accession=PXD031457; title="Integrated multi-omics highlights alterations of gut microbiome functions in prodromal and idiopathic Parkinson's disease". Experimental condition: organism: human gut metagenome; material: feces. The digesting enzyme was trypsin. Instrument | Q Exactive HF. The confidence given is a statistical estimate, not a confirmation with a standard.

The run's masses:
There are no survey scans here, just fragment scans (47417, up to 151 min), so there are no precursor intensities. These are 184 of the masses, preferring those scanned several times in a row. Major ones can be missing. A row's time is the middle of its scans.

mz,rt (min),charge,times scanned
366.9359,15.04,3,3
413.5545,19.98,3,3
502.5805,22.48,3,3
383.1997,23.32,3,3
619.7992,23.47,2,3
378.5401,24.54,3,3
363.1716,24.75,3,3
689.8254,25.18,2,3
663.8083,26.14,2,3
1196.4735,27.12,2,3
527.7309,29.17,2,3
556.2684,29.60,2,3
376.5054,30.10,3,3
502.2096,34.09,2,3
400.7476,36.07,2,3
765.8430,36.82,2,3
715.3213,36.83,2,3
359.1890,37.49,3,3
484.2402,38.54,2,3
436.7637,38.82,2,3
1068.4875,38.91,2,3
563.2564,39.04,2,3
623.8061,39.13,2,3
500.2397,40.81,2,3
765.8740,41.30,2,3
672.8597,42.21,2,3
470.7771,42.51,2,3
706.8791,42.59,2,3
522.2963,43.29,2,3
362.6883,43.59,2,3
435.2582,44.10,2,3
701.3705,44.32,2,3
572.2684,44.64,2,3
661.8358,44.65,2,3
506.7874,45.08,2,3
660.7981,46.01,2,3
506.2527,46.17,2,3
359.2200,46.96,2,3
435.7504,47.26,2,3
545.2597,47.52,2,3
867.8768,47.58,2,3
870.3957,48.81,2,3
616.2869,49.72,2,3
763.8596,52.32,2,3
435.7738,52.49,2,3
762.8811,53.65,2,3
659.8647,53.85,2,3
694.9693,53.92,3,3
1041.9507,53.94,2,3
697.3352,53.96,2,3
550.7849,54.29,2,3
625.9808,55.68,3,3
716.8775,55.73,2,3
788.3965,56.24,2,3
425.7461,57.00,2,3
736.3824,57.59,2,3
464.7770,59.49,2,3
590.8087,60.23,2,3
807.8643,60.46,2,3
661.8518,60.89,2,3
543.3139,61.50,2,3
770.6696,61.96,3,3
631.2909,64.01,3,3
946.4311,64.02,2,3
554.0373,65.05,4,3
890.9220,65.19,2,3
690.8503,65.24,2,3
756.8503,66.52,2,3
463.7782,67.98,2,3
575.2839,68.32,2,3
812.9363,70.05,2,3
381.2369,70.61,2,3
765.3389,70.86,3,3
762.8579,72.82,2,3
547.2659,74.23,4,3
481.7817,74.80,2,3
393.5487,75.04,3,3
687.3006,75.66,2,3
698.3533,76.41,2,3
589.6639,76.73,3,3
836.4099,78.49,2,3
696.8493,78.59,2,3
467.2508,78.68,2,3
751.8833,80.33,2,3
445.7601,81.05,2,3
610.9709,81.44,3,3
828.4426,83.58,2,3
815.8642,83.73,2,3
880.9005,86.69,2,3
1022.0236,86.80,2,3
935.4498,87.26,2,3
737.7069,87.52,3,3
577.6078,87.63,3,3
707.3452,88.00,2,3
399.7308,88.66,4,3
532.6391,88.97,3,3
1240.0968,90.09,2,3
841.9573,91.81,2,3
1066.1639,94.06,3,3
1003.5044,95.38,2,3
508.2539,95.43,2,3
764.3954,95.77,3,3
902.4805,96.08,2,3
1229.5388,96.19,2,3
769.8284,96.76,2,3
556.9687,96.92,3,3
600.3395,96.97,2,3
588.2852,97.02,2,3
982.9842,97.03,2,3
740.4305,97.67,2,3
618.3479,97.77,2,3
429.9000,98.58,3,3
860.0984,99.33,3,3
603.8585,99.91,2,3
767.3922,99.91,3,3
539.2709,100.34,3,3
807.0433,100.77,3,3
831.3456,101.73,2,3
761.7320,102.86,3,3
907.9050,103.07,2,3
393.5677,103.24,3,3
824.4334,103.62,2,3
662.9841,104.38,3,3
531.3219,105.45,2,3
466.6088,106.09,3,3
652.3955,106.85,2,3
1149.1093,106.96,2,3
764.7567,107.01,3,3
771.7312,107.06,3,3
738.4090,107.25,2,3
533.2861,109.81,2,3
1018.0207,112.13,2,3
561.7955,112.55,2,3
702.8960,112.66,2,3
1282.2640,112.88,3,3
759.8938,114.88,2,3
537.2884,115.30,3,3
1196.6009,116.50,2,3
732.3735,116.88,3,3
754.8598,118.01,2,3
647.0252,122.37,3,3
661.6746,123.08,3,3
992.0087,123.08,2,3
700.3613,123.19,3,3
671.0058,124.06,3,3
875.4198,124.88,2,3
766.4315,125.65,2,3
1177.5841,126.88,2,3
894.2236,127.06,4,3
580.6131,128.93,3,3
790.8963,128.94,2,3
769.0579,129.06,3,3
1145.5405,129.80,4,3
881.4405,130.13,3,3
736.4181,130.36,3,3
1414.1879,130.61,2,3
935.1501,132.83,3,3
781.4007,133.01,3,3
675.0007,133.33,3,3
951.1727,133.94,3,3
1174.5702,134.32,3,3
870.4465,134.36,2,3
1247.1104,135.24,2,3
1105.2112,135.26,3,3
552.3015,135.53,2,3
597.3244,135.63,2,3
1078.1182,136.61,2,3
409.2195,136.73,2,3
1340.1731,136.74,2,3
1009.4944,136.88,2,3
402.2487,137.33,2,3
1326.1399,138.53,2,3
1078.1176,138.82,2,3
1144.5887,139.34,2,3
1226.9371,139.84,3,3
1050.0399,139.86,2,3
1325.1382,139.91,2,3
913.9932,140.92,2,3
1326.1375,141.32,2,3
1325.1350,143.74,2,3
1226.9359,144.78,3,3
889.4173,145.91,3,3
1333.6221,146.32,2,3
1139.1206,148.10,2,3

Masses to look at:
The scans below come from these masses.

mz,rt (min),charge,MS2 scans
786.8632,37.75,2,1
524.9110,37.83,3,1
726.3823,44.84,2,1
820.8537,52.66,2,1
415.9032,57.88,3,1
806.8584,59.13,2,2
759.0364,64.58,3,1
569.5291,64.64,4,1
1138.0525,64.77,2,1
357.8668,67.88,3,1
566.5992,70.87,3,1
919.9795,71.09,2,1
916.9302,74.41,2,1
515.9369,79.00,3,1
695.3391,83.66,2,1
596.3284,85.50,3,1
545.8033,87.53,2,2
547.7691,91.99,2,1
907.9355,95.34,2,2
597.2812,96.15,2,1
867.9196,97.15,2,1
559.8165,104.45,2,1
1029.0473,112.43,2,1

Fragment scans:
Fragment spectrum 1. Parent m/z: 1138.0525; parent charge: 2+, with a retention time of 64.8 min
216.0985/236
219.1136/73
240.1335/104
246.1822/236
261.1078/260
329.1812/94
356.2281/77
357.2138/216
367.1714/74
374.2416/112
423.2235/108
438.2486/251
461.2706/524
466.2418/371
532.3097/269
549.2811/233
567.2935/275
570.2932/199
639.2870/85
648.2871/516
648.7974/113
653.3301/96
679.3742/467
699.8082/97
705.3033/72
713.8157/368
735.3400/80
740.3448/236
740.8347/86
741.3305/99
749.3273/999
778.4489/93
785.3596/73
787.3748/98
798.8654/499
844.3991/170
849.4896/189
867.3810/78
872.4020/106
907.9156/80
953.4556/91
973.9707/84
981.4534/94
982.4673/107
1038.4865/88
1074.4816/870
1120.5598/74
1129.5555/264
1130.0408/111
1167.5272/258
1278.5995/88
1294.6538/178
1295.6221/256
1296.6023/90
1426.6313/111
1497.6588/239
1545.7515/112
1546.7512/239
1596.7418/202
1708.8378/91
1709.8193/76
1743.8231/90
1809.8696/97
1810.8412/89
Marked peaks:
  246.1822 y2
  374.2416 y3
  461.2706 y4
  532.3097 y5
  679.3742 y6
  778.4489 y7
  849.4896 y8
  1294.6538 y12
  1545.7515 y15
  1708.8378 y16
  1809.8696 y17
  973.9707 y18^2
  329.1812 b4
  466.2418 b5
  567.2935 b6
  787.3748 b8
  844.3991 b9
  981.4534 b10
  1038.4865 b11
  1167.5272 b12
  648.2871 b13^2
  1426.6313 b14
  713.8157 b14^2
  1497.6588 b15
  749.3273 b15^2
  1596.7418 b16
  798.8654 b16^2
  1743.8231 b17
  872.4020 b17^2
  907.9156 b18^2
  356.2281 y3-H2O
  357.2138 y3-NH3
  240.1335 b3-H2O
  549.2811 b6-H2O
  639.2870 b13-H2O^2
  705.3033 b14-NH3^2
  438.2486 a5
  1129.5555 prec-NH3^2
  216.0985 int SQ
  219.1136 int FA
  367.1714 int TGAH
Possible peptides:
1. VTGAHTYGGHGEQMAVFASQVK - 99%

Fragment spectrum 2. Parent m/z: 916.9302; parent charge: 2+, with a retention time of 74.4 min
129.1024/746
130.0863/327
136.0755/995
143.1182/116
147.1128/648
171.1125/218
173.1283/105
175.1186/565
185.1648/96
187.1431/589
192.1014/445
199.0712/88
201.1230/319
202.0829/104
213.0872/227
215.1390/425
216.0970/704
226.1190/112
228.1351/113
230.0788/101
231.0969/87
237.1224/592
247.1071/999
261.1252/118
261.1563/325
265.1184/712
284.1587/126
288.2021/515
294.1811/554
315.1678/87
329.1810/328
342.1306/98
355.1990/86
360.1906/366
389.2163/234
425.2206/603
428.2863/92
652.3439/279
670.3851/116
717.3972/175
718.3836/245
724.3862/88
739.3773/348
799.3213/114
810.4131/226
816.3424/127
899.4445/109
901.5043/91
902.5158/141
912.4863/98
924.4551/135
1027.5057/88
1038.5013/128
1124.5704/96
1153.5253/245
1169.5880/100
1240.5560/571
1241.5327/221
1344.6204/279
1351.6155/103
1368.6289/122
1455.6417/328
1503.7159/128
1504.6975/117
Marked peaks:
  147.1128 y1
  294.1811 y2
  425.2206 y3
  652.3439 y5
  739.3773 y6
  810.4131 y7
  924.4551 y8
  1038.5013 y9
  1153.5253 y10
  1240.5560 y11
  1368.6289 y12
  1455.6417 y13
  265.1184 b2
  129.1024 y1-H2O
  130.0863 y1-NH3
  247.1071 b2-H2O
  360.1906 b3-H2O
  237.1224 a2
  173.1283 int LS-CO
  187.1431 int TL-CO
  201.1230 int LS
  202.0829 int SN
  215.1390 int TL
  216.0970 int SQ
  228.1351 int NI
  329.1810 int LSQ
  136.0755 immonium Y
Possible peptides:
1. YTLSQSDNNASNIMFK - 95%

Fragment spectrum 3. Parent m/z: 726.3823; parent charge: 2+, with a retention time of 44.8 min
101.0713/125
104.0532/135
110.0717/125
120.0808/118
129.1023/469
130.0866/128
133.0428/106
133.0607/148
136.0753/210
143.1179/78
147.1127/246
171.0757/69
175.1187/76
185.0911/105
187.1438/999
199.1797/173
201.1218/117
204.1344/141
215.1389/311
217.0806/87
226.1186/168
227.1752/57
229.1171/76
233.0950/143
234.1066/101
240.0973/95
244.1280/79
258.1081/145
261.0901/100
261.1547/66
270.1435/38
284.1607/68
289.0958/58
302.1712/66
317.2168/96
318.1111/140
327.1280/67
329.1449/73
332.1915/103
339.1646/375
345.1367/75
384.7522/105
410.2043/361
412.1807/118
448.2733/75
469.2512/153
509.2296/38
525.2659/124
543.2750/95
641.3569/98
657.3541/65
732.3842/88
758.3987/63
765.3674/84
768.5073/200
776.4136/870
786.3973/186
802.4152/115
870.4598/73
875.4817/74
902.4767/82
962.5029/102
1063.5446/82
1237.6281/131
Marked peaks:
  147.1127 y1
  448.2733 y4
  776.4136 y8
  875.4817 y9
  962.5029 y10
  1237.6281 y13
  215.1389 b2
  302.1712 b3
  129.1023 y1-H2O
  130.0866 y1-NH3
  758.3987 y8-H2O
  284.1607 b3-H2O
  187.1438 a2
  329.1449 int PSGS
  543.2750 int PSGSTI
Possible peptides:
1. TISSTSVPSGSTISK - 99%

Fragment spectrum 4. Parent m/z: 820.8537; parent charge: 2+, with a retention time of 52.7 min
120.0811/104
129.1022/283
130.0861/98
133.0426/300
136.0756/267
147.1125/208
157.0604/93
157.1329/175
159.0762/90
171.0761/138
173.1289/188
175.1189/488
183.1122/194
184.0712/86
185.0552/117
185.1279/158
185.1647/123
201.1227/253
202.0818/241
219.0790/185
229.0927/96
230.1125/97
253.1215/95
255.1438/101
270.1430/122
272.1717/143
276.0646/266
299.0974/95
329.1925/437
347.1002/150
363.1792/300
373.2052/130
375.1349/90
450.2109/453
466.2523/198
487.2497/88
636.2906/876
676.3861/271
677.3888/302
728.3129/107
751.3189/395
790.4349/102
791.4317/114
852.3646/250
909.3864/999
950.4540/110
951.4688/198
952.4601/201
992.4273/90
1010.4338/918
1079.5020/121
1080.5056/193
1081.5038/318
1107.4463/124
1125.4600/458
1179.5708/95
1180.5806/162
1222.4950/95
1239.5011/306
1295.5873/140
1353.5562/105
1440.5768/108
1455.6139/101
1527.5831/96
Marked peaks:
  175.1189 y1
  363.1792 y3
  450.2109 y4
  636.2906 y5
  751.3189 y6
  852.3646 y7
  909.3864 y8
  1010.4338 y9
  1125.4600 y10
  1239.5011 y11
  1353.5562 y12
  1440.5768 y13
  201.1227 b2
  992.4273 y9-H2O
  1107.4463 y10-H2O
  183.1122 b2-H2O
  270.1430 b3-H2O
  173.1289 a2
  159.0762 int TG
  184.0712 int SN-H2O
  202.0818 int SN
  229.0927 int NN
Possible peptides:
1. LSSNNDTGTDWSGMR - 99%
Another precursor seems to contribute: IAC[+57.0215]DVEC[+57.0215]NPLHGPR, 2+, precursor 819.38. Ions: b2 185.1279, y2 272.1717, y3 329.1925, y4 466.2523, y6 676.3861, y7 790.4349, y8 950.4540, y9 1079.5020

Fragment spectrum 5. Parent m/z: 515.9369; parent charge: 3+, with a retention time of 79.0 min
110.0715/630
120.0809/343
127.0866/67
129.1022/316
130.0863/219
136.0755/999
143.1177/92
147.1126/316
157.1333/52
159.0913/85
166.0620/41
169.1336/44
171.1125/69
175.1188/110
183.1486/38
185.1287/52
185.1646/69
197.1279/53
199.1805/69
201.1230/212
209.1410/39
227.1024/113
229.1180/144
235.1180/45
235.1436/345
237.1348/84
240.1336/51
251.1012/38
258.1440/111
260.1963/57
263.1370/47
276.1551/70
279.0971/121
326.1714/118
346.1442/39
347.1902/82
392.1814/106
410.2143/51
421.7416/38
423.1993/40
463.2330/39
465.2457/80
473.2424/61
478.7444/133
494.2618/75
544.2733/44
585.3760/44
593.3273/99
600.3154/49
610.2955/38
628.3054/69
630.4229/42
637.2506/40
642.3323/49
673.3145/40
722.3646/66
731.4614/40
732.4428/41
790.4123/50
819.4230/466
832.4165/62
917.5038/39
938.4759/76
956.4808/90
Marked peaks: -
Possible peptides: no peptide assigned

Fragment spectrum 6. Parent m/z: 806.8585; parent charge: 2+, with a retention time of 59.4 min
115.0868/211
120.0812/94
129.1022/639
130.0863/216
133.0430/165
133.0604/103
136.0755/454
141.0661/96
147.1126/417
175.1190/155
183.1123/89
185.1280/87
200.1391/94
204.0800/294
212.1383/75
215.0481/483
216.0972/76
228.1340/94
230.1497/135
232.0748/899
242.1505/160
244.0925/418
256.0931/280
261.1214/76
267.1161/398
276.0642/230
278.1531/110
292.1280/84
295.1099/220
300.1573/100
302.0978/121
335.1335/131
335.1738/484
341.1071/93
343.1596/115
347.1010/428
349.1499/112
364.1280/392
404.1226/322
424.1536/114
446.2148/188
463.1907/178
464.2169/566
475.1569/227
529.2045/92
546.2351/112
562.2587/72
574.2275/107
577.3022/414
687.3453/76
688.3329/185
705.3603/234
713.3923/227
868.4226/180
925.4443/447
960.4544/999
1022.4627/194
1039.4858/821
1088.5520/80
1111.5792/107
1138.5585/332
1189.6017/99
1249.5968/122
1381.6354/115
Marked peaks:
  147.1126 y1
  278.1531 y2
  335.1738 y3
  464.2169 y4
  577.3022 y5
  705.3603 y6
  868.4226 y7
  925.4443 y8
  1039.4858 y9
  1138.5585 y10
  1381.6354 y12
  232.0748 b2
  347.1010 b3
  475.1569 b4
  574.2275 b5
  129.1022 y1-H2O
  130.0863 y1-NH3
  687.3453 y6-H2O
  688.3329 y6-NH3
  1022.4627 y9-NH3
  1249.5968 y11-NH3
  204.0800 a2
  546.2351 a5
  200.1391 int QV-CO
  216.0972 int DQ-CO
  228.1340 int QV
  242.1505 int QI
  244.0925 int DQ
  276.0642 int C[+57.0215]D
  292.1280 int YQ
  300.1573 int IEG
  335.1335 int NGY
  343.1596 int DQV
  349.1499 int GYQ
  404.1226 int C[+57.0215]DQ
  463.1907 int NGYQ
  133.0430 immonium C(cam)
  136.0755 immonium Y
Possible peptides:
1. AC[+57.0215]DQVNGYQIEGMK - 99%

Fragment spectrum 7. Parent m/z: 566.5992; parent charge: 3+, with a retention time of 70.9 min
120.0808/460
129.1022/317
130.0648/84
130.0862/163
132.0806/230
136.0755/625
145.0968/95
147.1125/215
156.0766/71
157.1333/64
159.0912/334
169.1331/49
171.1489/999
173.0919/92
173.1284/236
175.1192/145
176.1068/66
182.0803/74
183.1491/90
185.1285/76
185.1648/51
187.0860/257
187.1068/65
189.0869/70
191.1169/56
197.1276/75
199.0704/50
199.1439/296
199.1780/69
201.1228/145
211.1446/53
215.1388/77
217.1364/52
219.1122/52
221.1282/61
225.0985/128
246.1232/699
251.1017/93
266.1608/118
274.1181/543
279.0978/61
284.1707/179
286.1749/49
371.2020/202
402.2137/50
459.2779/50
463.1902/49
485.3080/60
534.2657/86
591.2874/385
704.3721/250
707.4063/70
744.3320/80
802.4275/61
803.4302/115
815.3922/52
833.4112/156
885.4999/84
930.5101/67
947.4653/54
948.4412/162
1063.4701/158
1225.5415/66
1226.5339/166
Marked peaks:
  147.1125 y1
  284.1707 y2
  371.2020 y3
  534.2657 y4
  591.2874 y5
  704.3721 y6
  833.4112 y7
  948.4412 y8
  1063.4701 y9
  1226.5339 y10
  199.1439 b2
  286.1749 b3
  129.1022 y1-H2O
  130.0862 y1-NH3
  266.1608 y2-H2O
  171.1489 a2
  187.1068 int VS
  225.0985 int SH
  246.1232 int SW-CO
  251.1017 int YS
  274.1181 int SW
  279.0978 int YD
  136.0755 immonium Y
  159.0912 immonium W
Possible peptides:
1. VVSWYDN[+0.9840]EIGYSHK - 99%

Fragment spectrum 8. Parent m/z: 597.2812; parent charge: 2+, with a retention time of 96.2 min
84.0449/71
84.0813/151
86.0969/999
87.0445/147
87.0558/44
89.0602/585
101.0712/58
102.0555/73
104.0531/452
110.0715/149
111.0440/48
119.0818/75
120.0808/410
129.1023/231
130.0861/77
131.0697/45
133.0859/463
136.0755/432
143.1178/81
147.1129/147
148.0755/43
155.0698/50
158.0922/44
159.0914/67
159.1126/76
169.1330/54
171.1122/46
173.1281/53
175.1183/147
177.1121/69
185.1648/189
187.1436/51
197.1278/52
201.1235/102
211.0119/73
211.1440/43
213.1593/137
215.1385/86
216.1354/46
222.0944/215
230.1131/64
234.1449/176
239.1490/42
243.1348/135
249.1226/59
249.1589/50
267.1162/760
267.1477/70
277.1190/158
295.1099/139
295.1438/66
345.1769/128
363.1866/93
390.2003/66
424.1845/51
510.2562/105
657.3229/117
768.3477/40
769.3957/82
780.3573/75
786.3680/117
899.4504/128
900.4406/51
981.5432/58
Marked peaks:
  147.1129 y1
  234.1449 y2
  363.1866 y3
  510.2562 y4
  657.3229 y5
  786.3680 y6
  899.4504 y7
  295.1099 b2
  129.1023 y1-H2O
  130.0861 y1-NH3
  216.1354 y2-H2O
  345.1769 y3-H2O
  267.1162 a2
  215.1385 int LE-CO
  243.1348 int LE
  249.1226 int EF-CO
  267.1477 int FF-CO
  277.1190 int EF
  295.1438 int FF
  390.2003 int LEF
  424.1845 int EFF
  84.0449 immonium E-H2O
  84.0813 immonium K-NH3
  86.0969 immonium L/I
  102.0555 immonium E
  104.0531 immonium M
  120.0808 immonium F
  136.0755 immonium Y
Possible peptides:
1. MYLEFFESK - 99%

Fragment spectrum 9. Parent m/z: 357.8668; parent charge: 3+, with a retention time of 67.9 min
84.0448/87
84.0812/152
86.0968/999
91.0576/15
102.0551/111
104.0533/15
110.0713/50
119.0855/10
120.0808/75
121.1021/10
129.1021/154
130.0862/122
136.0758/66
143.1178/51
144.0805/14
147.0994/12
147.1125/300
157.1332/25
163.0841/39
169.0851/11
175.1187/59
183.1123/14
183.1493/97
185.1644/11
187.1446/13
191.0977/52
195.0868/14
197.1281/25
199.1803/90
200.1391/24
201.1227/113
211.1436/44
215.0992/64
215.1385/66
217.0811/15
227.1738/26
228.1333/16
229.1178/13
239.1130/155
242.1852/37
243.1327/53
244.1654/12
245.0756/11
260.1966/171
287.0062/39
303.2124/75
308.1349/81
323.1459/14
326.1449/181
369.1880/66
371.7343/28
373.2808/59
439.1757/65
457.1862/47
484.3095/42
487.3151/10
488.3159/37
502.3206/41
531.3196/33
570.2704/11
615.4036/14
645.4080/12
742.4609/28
Marked peaks:
  147.1125 y1
  260.1966 y2
  373.2808 y3
  187.1446 y3^2
  502.3206 y4
  615.4036 y5
  239.1130 b2
  326.1449 b3
  457.1862 b4
  570.2704 b5
  129.1021 y1-H2O
  130.0862 y1-NH3
  242.1852 y2-H2O
  484.3095 y4-H2O
  308.1349 b3-H2O
  439.1757 b4-H2O
  199.1803 int IL-CO
  215.1385 int LE-CO
  227.1738 int IL
  243.1327 int LE
  84.0448 immonium E-H2O
  84.0812 immonium K-NH3
  86.0968 immonium L/I
  102.0551 immonium E
  104.0533 immonium M
  110.0713 immonium H
Possible peptides:
1. THSMLEILK - 99%

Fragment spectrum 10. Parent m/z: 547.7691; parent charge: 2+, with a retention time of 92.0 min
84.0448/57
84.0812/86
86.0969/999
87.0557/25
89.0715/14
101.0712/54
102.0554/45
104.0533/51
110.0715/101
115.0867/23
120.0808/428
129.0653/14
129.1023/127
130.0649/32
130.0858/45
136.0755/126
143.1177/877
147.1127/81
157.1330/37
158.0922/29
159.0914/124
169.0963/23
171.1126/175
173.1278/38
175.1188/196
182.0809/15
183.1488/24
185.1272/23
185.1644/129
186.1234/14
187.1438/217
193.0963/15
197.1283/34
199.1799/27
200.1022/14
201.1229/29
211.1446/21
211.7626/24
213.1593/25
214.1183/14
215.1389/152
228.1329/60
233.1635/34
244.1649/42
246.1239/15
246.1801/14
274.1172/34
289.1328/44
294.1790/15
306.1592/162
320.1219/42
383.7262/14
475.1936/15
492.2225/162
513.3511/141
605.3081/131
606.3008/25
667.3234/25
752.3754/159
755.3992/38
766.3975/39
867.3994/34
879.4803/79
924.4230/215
Marked peaks:
  175.1188 y1
  306.1592 y2
  492.2225 y4
  605.3081 y5
  752.3754 y6
  867.3994 y7
  924.4230 y8
  171.1126 b2
  228.1329 b3
  158.0922 y1-NH3
  289.1328 y2-NH3
  475.1936 y4-NH3
  143.1177 a2
  320.1219 int GDF
  84.0448 immonium E-H2O
  86.0969 immonium L/I
  102.0554 immonium E
  104.0533 immonium M
  120.0808 immonium F
Possible peptides:
1. GIGDFLGEMR - 99%

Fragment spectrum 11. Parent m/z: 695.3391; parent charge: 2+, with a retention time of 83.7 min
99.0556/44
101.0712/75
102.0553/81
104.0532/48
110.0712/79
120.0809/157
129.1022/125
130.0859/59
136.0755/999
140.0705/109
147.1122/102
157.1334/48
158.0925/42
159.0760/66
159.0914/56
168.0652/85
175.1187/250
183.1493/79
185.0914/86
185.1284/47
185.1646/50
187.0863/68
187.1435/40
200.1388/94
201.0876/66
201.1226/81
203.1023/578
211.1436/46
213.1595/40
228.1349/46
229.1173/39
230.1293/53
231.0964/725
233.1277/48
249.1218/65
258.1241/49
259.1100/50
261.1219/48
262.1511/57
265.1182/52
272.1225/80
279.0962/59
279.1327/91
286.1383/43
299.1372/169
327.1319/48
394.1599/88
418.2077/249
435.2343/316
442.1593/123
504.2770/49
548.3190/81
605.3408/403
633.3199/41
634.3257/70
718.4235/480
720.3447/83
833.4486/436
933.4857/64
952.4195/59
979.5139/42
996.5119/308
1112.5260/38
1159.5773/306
Marked peaks:
  175.1187 y1
  435.2343 y3
  548.3190 y4
  605.3408 y5
  718.4235 y6
  833.4486 y7
  996.5119 y8
  1159.5773 y9
  231.0964 b2
  394.1599 b3
  158.0925 y1-NH3
  418.2077 y3-NH3
  203.1023 a2
  183.1493 int LP-CO
  201.1226 int DL-CO
  211.1436 int LP
  229.1173 int DL
  233.1277 int PY-CO
  261.1219 int PY
  279.0962 int YD
  286.1383 int DLG
  299.1372 int YY-CO
  327.1319 int YY
  442.1593 int YYD
  102.0553 immonium E
  136.0755 immonium Y
Possible peptides:
1. TEYYDLGLPYR - 99%

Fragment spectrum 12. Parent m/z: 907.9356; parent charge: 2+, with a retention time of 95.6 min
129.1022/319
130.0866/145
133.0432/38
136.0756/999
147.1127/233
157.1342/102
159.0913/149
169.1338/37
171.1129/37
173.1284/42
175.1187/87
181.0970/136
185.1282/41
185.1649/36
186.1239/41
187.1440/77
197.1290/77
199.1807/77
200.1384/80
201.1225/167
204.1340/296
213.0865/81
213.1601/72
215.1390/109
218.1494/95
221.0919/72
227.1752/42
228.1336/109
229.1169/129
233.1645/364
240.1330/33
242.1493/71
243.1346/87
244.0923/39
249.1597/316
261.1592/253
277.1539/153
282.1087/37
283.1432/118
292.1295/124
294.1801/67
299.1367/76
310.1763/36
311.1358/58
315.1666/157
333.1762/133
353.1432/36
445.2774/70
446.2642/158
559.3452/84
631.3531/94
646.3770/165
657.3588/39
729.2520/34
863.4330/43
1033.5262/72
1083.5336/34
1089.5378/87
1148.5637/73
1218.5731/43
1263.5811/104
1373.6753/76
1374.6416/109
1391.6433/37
Marked peaks:
  147.1127 y1
  204.1340 y2
  333.1762 y3
  446.2642 y4
  559.3452 y5
  646.3770 y6
  1033.5262 y9
  1148.5637 y10
  1263.5811 y11
  1391.6433 y12
  261.1592 b2
  129.1022 y1-H2O
  130.0866 y1-NH3
  186.1239 y2-H2O
  315.1666 y3-H2O
  233.1645 a2
  173.1284 int LS-CO
  199.1807 int LL-CO
  200.1384 int NL-CO
  201.1225 int LS
  215.1390 int LE-CO
  227.1752 int LL
  228.1336 int NL
  243.1346 int LE
  244.0923 int QD
  283.1432 int FY-CO
  292.1295 int YQ
  311.1358 int FY
  133.0432 immonium C(cam)
  136.0756 immonium Y
Possible peptides:
1. LFYQDDC[+57.0215]NLSLLEGK - 99%

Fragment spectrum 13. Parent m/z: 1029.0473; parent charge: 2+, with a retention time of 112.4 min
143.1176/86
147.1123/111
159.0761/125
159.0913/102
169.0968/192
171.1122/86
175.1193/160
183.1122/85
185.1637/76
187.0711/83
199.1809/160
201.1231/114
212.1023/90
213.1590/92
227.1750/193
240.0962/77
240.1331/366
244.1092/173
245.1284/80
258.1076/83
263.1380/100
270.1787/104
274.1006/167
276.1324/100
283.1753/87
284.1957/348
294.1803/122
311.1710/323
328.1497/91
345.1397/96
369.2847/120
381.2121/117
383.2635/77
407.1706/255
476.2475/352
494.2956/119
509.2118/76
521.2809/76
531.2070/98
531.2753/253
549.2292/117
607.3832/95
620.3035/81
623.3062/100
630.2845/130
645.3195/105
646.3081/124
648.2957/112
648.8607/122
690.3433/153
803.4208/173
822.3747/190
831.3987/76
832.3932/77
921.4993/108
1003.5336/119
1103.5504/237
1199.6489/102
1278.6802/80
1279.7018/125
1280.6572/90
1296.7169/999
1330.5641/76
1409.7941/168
Marked peaks:
  147.1123 y1
  690.3433 y6
  803.4208 y7
  1003.5336 y9
  1199.6489 y11
  1296.7169 y12
  648.8607 y12^2
  1409.7941 y13
  159.0761 b2
  274.1006 b3
  345.1397 b4
  549.2292 b6
  648.2957 b7
  630.2845 b7-H2O
  620.3035 a7
  258.1076 int ADA
  270.1787 int GVL
  276.1324 int AFG
  294.1803 int PPV
  381.2121 int PPVS
  494.2956 int PPVSI
  607.3832 int PPVSIL
Possible peptides:
1. SADAFGVLPPVSILNAEQTK - 99%

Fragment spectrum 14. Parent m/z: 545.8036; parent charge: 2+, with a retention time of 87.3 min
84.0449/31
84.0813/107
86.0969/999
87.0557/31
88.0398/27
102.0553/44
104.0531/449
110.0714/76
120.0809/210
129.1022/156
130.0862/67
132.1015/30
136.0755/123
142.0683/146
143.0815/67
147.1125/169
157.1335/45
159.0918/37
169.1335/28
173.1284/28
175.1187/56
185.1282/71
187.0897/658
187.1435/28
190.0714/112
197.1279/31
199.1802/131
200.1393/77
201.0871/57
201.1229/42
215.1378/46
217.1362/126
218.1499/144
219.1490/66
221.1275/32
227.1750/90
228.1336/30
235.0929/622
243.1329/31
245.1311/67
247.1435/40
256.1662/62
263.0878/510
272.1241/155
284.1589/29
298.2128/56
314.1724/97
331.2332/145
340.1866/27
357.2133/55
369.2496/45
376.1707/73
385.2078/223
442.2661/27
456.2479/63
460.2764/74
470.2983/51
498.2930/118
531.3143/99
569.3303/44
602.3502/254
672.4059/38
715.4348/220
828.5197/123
Marked peaks:
  147.1125 y1
  218.1499 y2
  331.2332 y3
  460.2764 y4
  531.3143 y5
  602.3502 y6
  715.4348 y7
  828.5197 y8
  263.0878 b2
  376.1707 b3
  129.1022 y1-H2O
  130.0862 y1-NH3
  200.1393 y2-H2O
  201.1229 y2-NH3
  442.2661 y4-H2O
  235.0929 a2
  143.0815 int AA
  157.1335 int LA-CO
  185.1282 int LA
  199.1802 int IL-CO
  201.0871 int AE
  215.1378 int EL-CO
  217.1362 int MI-CO
  227.1750 int IL
  243.1329 int EL
  245.1311 int MI
  256.1662 int LAA
  272.1241 int AAE
  298.2128 int ILA
  314.1724 int AEL
  369.2496 int ILAA
  385.2078 int LAAE
  84.0449 immonium E-H2O
  84.0813 immonium K-NH3
  86.0969 immonium L/I
  102.0553 immonium E
  104.0531 immonium M
Possible peptides:
1. MMILAAELAK - 99%

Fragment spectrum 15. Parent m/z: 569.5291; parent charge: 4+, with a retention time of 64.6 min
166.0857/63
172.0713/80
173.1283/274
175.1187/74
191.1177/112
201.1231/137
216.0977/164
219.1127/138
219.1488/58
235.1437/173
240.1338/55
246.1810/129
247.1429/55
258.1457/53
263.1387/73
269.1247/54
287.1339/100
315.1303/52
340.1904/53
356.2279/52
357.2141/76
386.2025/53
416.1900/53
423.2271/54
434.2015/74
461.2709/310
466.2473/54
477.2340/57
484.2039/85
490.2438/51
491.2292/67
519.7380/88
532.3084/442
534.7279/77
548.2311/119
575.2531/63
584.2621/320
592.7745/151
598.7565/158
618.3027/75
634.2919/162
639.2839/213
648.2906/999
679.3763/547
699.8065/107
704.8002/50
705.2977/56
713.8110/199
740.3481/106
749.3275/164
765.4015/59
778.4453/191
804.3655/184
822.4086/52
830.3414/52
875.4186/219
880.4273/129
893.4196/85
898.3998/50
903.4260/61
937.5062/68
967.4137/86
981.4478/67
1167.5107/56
Same neutral mass as scan 1, at another charge and at about the same time. Shared peaks include scan 1's b13^2, b14^2, b15^2, y2, y4, y5, y6 and y7.
Marked peaks:
  246.1810 y2
  461.2709 y4
  532.3084 y5
  679.3763 y6
  340.1904 y6^2
  778.4453 y7
  201.1231 b2
  258.1457 b3
  981.4478 b10
  491.2292 b10^2
  519.7380 b11^2
  1167.5107 b12
  584.2621 b12^2
  648.2906 b13^2
  713.8110 b14^2
  749.3275 b15^2
  356.2279 y3-H2O
  357.2141 y3-NH3
  240.1338 b3-H2O
  575.2531 b12-H2O^2
  639.2839 b13-H2O^2
  704.8002 b14-H2O^2
  705.2977 b14-NH3^2
  173.1283 a2
  191.1177 int FA-CO
  216.0977 int SQ
  219.1127 int FA
  219.1488 int VF-CO
  247.1429 int VF
  269.1247 int ASQ-H2O
  287.1339 int ASQ
  315.1303 int GEQ
  386.2025 int ASQV
  434.2015 int FASQ
Possible peptides:
1. VTGAHTYGGHGEQMAVFASQVK - 99%

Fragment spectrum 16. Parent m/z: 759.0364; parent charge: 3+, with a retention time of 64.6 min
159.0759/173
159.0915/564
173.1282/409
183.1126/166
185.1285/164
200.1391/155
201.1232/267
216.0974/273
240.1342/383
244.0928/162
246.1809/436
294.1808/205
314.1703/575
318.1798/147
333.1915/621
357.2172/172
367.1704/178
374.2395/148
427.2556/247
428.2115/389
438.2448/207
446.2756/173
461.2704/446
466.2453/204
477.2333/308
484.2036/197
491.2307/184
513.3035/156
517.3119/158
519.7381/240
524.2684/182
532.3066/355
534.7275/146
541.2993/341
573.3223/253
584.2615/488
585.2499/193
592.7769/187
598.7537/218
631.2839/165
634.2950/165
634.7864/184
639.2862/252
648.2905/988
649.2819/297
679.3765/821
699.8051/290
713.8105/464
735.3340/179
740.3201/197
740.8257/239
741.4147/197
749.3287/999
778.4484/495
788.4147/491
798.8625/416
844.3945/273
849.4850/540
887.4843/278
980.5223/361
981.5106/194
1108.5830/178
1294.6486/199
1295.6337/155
The same neutral mass as scan 15, in a different charge state and at about the same time. Shared peaks include that scan's b13^2, b14^2, b15^2, y2, y4, y5, y6 and y7.
Marked peaks:
  246.1809 y2
  374.2395 y3
  461.2704 y4
  532.3066 y5
  679.3765 y6
  778.4484 y7
  849.4850 y8
  980.5223 y9
  1108.5830 y10
  1294.6486 y12
  201.1232 b2
  466.2453 b5
  844.3945 b9
  491.2307 b10^2
  519.7381 b11^2
  584.2615 b12^2
  648.2905 b13^2
  713.8105 b14^2
  749.3287 b15^2
  798.8625 b16^2
  357.2172 y3-NH3
  183.1126 b2-H2O
  240.1342 b3-H2O
  639.2862 b13-H2O^2
  740.3201 b15-H2O^2
  173.1282 a2
  438.2448 a5
  159.0759 int TG
  216.0974 int SQ
  318.1798 int AVF
  367.1704 int TGAH
  740.8257 b15-H2O^2 isotope
Possible peptides:
1. VTGAHTYGGHGEQMAVFASQVK - 99%

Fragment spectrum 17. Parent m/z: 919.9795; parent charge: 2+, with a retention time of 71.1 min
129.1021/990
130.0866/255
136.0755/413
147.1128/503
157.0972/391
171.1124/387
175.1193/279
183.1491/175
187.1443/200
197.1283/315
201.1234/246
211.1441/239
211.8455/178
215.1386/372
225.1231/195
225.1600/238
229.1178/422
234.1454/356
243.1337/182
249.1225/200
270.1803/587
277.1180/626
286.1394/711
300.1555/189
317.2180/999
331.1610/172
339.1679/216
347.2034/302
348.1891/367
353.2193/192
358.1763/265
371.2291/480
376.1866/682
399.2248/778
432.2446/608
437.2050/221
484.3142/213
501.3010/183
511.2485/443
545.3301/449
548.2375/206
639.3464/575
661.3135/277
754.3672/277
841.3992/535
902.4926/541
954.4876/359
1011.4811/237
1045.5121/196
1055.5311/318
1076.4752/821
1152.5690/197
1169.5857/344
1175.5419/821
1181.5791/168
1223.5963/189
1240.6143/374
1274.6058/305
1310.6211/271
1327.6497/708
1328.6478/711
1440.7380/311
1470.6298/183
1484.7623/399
Marked peaks:
  147.1128 y1
  234.1454 y2
  348.1891 y3
  511.2485 y4
  639.3464 y5
  754.3672 y6
  841.3992 y7
  954.4876 y8
  1055.5311 y9
  1169.5857 y10
  1240.6143 y11
  1327.6497 y12
  1440.7380 y13
  171.1124 b2
  270.1803 b3
  399.2248 b4
  129.1021 y1-H2O
  130.0866 y1-NH3
  331.1610 y3-NH3
  1152.5690 y10-NH3
  1223.5963 y11-NH3
  1310.6211 y12-NH3
  371.2291 a4
  286.1394 int GVE
  136.0755 immonium Y
  1328.6478 y12 isotope
Possible peptides:
1. LGVELSANTLSDKYNSK - 99%

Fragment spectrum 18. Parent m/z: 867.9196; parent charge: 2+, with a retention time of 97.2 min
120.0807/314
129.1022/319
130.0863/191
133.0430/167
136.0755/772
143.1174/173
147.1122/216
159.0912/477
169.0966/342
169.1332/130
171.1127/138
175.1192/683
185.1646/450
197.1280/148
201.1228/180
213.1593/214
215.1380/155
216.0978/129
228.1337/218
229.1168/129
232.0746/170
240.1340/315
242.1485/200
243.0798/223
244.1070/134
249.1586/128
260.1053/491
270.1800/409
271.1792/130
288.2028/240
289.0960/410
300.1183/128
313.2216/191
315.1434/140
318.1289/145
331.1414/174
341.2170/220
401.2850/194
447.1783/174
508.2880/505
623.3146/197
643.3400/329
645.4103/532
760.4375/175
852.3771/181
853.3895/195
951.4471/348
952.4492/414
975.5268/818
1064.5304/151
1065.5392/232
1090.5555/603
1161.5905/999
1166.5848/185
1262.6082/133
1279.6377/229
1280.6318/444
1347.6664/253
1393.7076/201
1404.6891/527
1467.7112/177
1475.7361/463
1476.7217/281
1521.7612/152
Marked peaks:
  175.1192 y1
  288.2028 y2
  401.2850 y3
  645.4103 y5
  760.4375 y6
  975.5268 y8
  1090.5555 y9
  1161.5905 y10
  1347.6664 y11
  1404.6891 y12
  1475.7361 y13
  260.1053 b2
  331.1414 b3
  271.1792 y2-NH3
  289.0960 int C[+57.0215]AG
  315.1434 int AGW
  133.0430 immonium C(cam)
  159.0912 immonium W
Possible peptides:
1. VC[+57.0215]AGWADSQDMLIIR - 99%
Another precursor seems to contribute: LVGAINTIVNDDGYLR, 2+, precursor 866.97. Ions: b2 213.1593, b3 270.1800, b4 341.2170, y4 508.2880, y5 623.3146, y7 852.3771, y8 951.4471, y9 1064.5304

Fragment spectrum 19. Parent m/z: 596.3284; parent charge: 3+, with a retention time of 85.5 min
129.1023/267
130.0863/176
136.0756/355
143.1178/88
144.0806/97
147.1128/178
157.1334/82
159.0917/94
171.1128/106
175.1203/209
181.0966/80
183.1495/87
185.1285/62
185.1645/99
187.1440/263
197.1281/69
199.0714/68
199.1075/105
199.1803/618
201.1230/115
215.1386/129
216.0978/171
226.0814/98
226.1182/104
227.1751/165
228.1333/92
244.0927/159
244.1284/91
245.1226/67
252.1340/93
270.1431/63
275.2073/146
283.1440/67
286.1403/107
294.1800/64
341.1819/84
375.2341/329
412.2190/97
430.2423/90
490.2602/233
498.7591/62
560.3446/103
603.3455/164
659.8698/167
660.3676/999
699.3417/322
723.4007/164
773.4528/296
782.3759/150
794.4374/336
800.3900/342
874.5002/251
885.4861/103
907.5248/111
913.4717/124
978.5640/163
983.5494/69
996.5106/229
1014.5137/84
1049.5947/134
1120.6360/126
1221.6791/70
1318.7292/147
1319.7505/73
Marked peaks:
  175.1203 y1
  375.2341 y3
  490.2602 y4
  603.3455 y5
  660.3676 y6
  773.4528 y7
  874.5002 y8
  430.2423 b4
  699.3417 b7
  800.3900 b8
  913.4717 b9
  1014.5137 b10
  245.1226 y2-NH3
  782.3759 b8-H2O
  996.5106 b10-H2O
  498.7591 b10-H2O^2
  286.1403 int GLD
Possible peptides:
1. TTARPGDTLTLGLDLSR - 99%

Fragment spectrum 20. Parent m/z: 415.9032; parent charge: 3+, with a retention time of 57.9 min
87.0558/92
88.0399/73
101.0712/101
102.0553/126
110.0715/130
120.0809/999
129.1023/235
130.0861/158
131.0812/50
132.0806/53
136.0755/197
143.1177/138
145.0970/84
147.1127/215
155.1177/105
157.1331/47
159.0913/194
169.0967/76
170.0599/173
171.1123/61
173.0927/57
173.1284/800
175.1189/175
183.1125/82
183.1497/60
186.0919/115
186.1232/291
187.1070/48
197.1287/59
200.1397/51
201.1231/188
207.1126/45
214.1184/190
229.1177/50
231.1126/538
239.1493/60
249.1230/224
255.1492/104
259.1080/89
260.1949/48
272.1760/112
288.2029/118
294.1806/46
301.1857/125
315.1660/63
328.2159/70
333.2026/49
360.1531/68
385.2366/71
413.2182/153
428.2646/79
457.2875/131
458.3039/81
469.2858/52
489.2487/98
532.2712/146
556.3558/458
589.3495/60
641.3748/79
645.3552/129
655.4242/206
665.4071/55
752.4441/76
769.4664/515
Marked peaks:
  147.1127 y1
  301.1857 y3
  457.2875 y4
  556.3558 y5
  655.4242 y6
  328.2159 y6^2
  769.4664 y7
  385.2366 y7^2
  129.1023 y1-H2O
  130.0861 y1-NH3
  186.1232 y2-H2O
  187.1070 y2-NH3
  752.4441 y7-NH3
  259.1080 b2-H2O
  360.1531 b3-H2O
  102.0553 a1
  249.1230 a2
  315.1660 int TVN
  469.2858 int NVVR
  87.0558 immonium N
  120.0809 immonium F
Possible peptides:
1. EFTVNVVRPGK - 99%

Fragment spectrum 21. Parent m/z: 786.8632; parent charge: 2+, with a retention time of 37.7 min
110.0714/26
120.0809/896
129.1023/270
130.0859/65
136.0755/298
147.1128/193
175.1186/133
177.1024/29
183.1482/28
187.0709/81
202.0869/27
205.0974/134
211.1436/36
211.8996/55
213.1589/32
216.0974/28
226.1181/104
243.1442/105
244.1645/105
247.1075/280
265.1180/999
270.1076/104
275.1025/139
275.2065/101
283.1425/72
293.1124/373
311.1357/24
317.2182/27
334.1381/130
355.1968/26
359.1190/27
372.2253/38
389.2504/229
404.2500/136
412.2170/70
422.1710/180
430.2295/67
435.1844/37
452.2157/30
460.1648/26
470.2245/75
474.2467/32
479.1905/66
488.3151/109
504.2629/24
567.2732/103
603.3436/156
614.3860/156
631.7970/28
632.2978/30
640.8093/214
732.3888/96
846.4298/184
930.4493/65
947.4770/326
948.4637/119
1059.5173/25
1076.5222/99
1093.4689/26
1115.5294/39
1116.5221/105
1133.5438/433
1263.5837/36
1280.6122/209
Marked peaks:
  147.1128 y1
  275.2065 y2
  389.2504 y3
  488.3151 y4
  603.3436 y5
  732.3888 y6
  846.4298 y7
  947.4770 y8
  474.2467 y8^2
  1076.5222 y9
  1133.5438 y10
  567.2732 y10^2
  1280.6122 y11
  640.8093 y11^2
  293.1124 b2
  129.1023 y1-H2O
  130.0859 y1-NH3
  372.2253 y3-NH3
  930.4493 y8-NH3
  1115.5294 y10-H2O
  1116.5221 y10-NH3
  1263.5837 y11-NH3
  632.2978 y11-NH3^2
  275.1025 b2-H2O
  422.1710 b3-H2O
  479.1905 b4-H2O
  265.1180 a2
  177.1024 int FG-CO
  187.0709 int GE
  205.0974 int FG
  216.0974 int TN
  243.1442 int NK
  334.1381 int FGE
  359.1190 int NED
  435.1844 int FGET
  460.1648 int TNED
  120.0809 immonium F
  136.0755 immonium Y
Possible peptides:
1. EYFGETNEDVNKK - 99%

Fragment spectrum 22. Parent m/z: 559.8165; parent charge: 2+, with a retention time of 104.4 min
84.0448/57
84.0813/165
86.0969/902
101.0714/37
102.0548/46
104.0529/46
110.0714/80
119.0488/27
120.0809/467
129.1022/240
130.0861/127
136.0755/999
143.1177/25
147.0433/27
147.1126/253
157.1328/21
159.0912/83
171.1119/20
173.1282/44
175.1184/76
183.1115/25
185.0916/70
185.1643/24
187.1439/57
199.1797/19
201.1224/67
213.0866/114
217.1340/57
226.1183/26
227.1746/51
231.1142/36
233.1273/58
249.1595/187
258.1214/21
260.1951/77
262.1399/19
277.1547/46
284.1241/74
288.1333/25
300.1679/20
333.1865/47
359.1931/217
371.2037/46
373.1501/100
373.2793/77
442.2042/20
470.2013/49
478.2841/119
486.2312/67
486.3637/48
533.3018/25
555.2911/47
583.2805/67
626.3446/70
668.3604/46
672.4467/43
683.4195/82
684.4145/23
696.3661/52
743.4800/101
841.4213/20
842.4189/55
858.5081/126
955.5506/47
Marked peaks:
  147.1126 y1
  260.1951 y2
  373.2793 y3
  486.3637 y4
  672.4467 y5
  743.4800 y6
  858.5081 y7
  955.5506 y8
  478.2841 y8^2
  129.1022 y1-H2O
  130.0861 y1-NH3
  841.4213 b7-H2O
  233.1273 a2
  185.0916 int PD-CO
  199.1797 int LL-CO
  213.0866 int PD
  227.1746 int LL
  258.1214 int AW
  284.1241 int PDA
  300.1679 int WL
  373.1501 int DAW
  470.2013 int PDAW
  486.2312 int DAWL
  696.3661 int PDAWLL
  84.0813 immonium K-NH3
  86.0969 immonium L/I
  136.0755 immonium Y
  159.0912 immonium W
Possible peptides:
1. YPDAWLLLK - 99%

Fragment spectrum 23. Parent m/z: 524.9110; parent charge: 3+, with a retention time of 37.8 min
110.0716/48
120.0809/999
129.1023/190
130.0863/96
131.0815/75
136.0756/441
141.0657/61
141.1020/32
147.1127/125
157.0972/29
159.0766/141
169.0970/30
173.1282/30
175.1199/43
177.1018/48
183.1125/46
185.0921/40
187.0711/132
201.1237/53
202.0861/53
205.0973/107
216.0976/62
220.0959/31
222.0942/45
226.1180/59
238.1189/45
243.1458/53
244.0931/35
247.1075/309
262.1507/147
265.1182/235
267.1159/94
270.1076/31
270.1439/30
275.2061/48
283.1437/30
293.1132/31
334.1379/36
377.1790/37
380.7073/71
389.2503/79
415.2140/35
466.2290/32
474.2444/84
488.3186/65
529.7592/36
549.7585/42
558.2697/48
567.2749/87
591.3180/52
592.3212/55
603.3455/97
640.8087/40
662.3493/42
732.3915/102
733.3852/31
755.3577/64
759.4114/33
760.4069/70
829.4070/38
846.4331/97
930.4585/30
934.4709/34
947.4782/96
Same neutral mass as scan 21, at another charge and at about the same time. Recurring here: that scan's y4, y5, y6, y7, y8, y8^2, y10^2 and y11^2.
Marked peaks:
  147.1127 y1
  275.2061 y2
  389.2503 y3
  488.3186 y4
  603.3455 y5
  732.3915 y6
  846.4331 y7
  947.4782 y8
  474.2444 y8^2
  567.2749 y10^2
  640.8087 y11^2
  293.1132 b2
  129.1023 y1-H2O
  130.0863 y1-NH3
  829.4070 y7-NH3
  930.4585 y8-NH3
  529.7592 y9-H2O^2
  558.2697 y10-H2O^2
  265.1182 a2
  159.0766 int GE-CO
  177.1018 int FG-CO
  187.0711 int GE
  205.0973 int FG
  216.0976 int TN
  243.1458 int NK
  244.0931 int NE
  334.1379 int FGE
  120.0809 immonium F
  136.0756 immonium Y
Possible peptides:
1. EYFGETNEDVNKK - 99%

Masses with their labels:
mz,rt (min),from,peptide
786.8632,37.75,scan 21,EYFGETNEDVNKK
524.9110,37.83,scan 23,EYFGETNEDVNKK
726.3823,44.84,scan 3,TISSTSVPSGSTISK
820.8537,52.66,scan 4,LSSNNDTGTDWSGMR
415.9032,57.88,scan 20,EFTVNVVRPGK
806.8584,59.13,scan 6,AC[+57.0215]DQVNGYQIEGMK
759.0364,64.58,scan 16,VTGAHTYGGHGEQMAVFASQVK
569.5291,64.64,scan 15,VTGAHTYGGHGEQMAVFASQVK
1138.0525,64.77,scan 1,VTGAHTYGGHGEQMAVFASQVK
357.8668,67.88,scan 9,THSMLEILK
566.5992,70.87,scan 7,VVSWYDN[+0.9840]EIGYSHK
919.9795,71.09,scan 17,LGVELSANTLSDKYNSK
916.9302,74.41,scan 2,YTLSQSDNNASNIMFK
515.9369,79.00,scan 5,unassigned
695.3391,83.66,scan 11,TEYYDLGLPYR
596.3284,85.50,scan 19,TTARPGDTLTLGLDLSR
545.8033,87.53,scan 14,MMILAAELAK
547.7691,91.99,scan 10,GIGDFLGEMR
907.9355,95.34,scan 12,LFYQDDC[+57.0215]NLSLLEGK
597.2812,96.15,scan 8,MYLEFFESK
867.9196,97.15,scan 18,VC[+57.0215]AGWADSQDMLIIR
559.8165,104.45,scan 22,YPDAWLLLK
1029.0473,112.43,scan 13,SADAFGVLPPVSILNAEQTK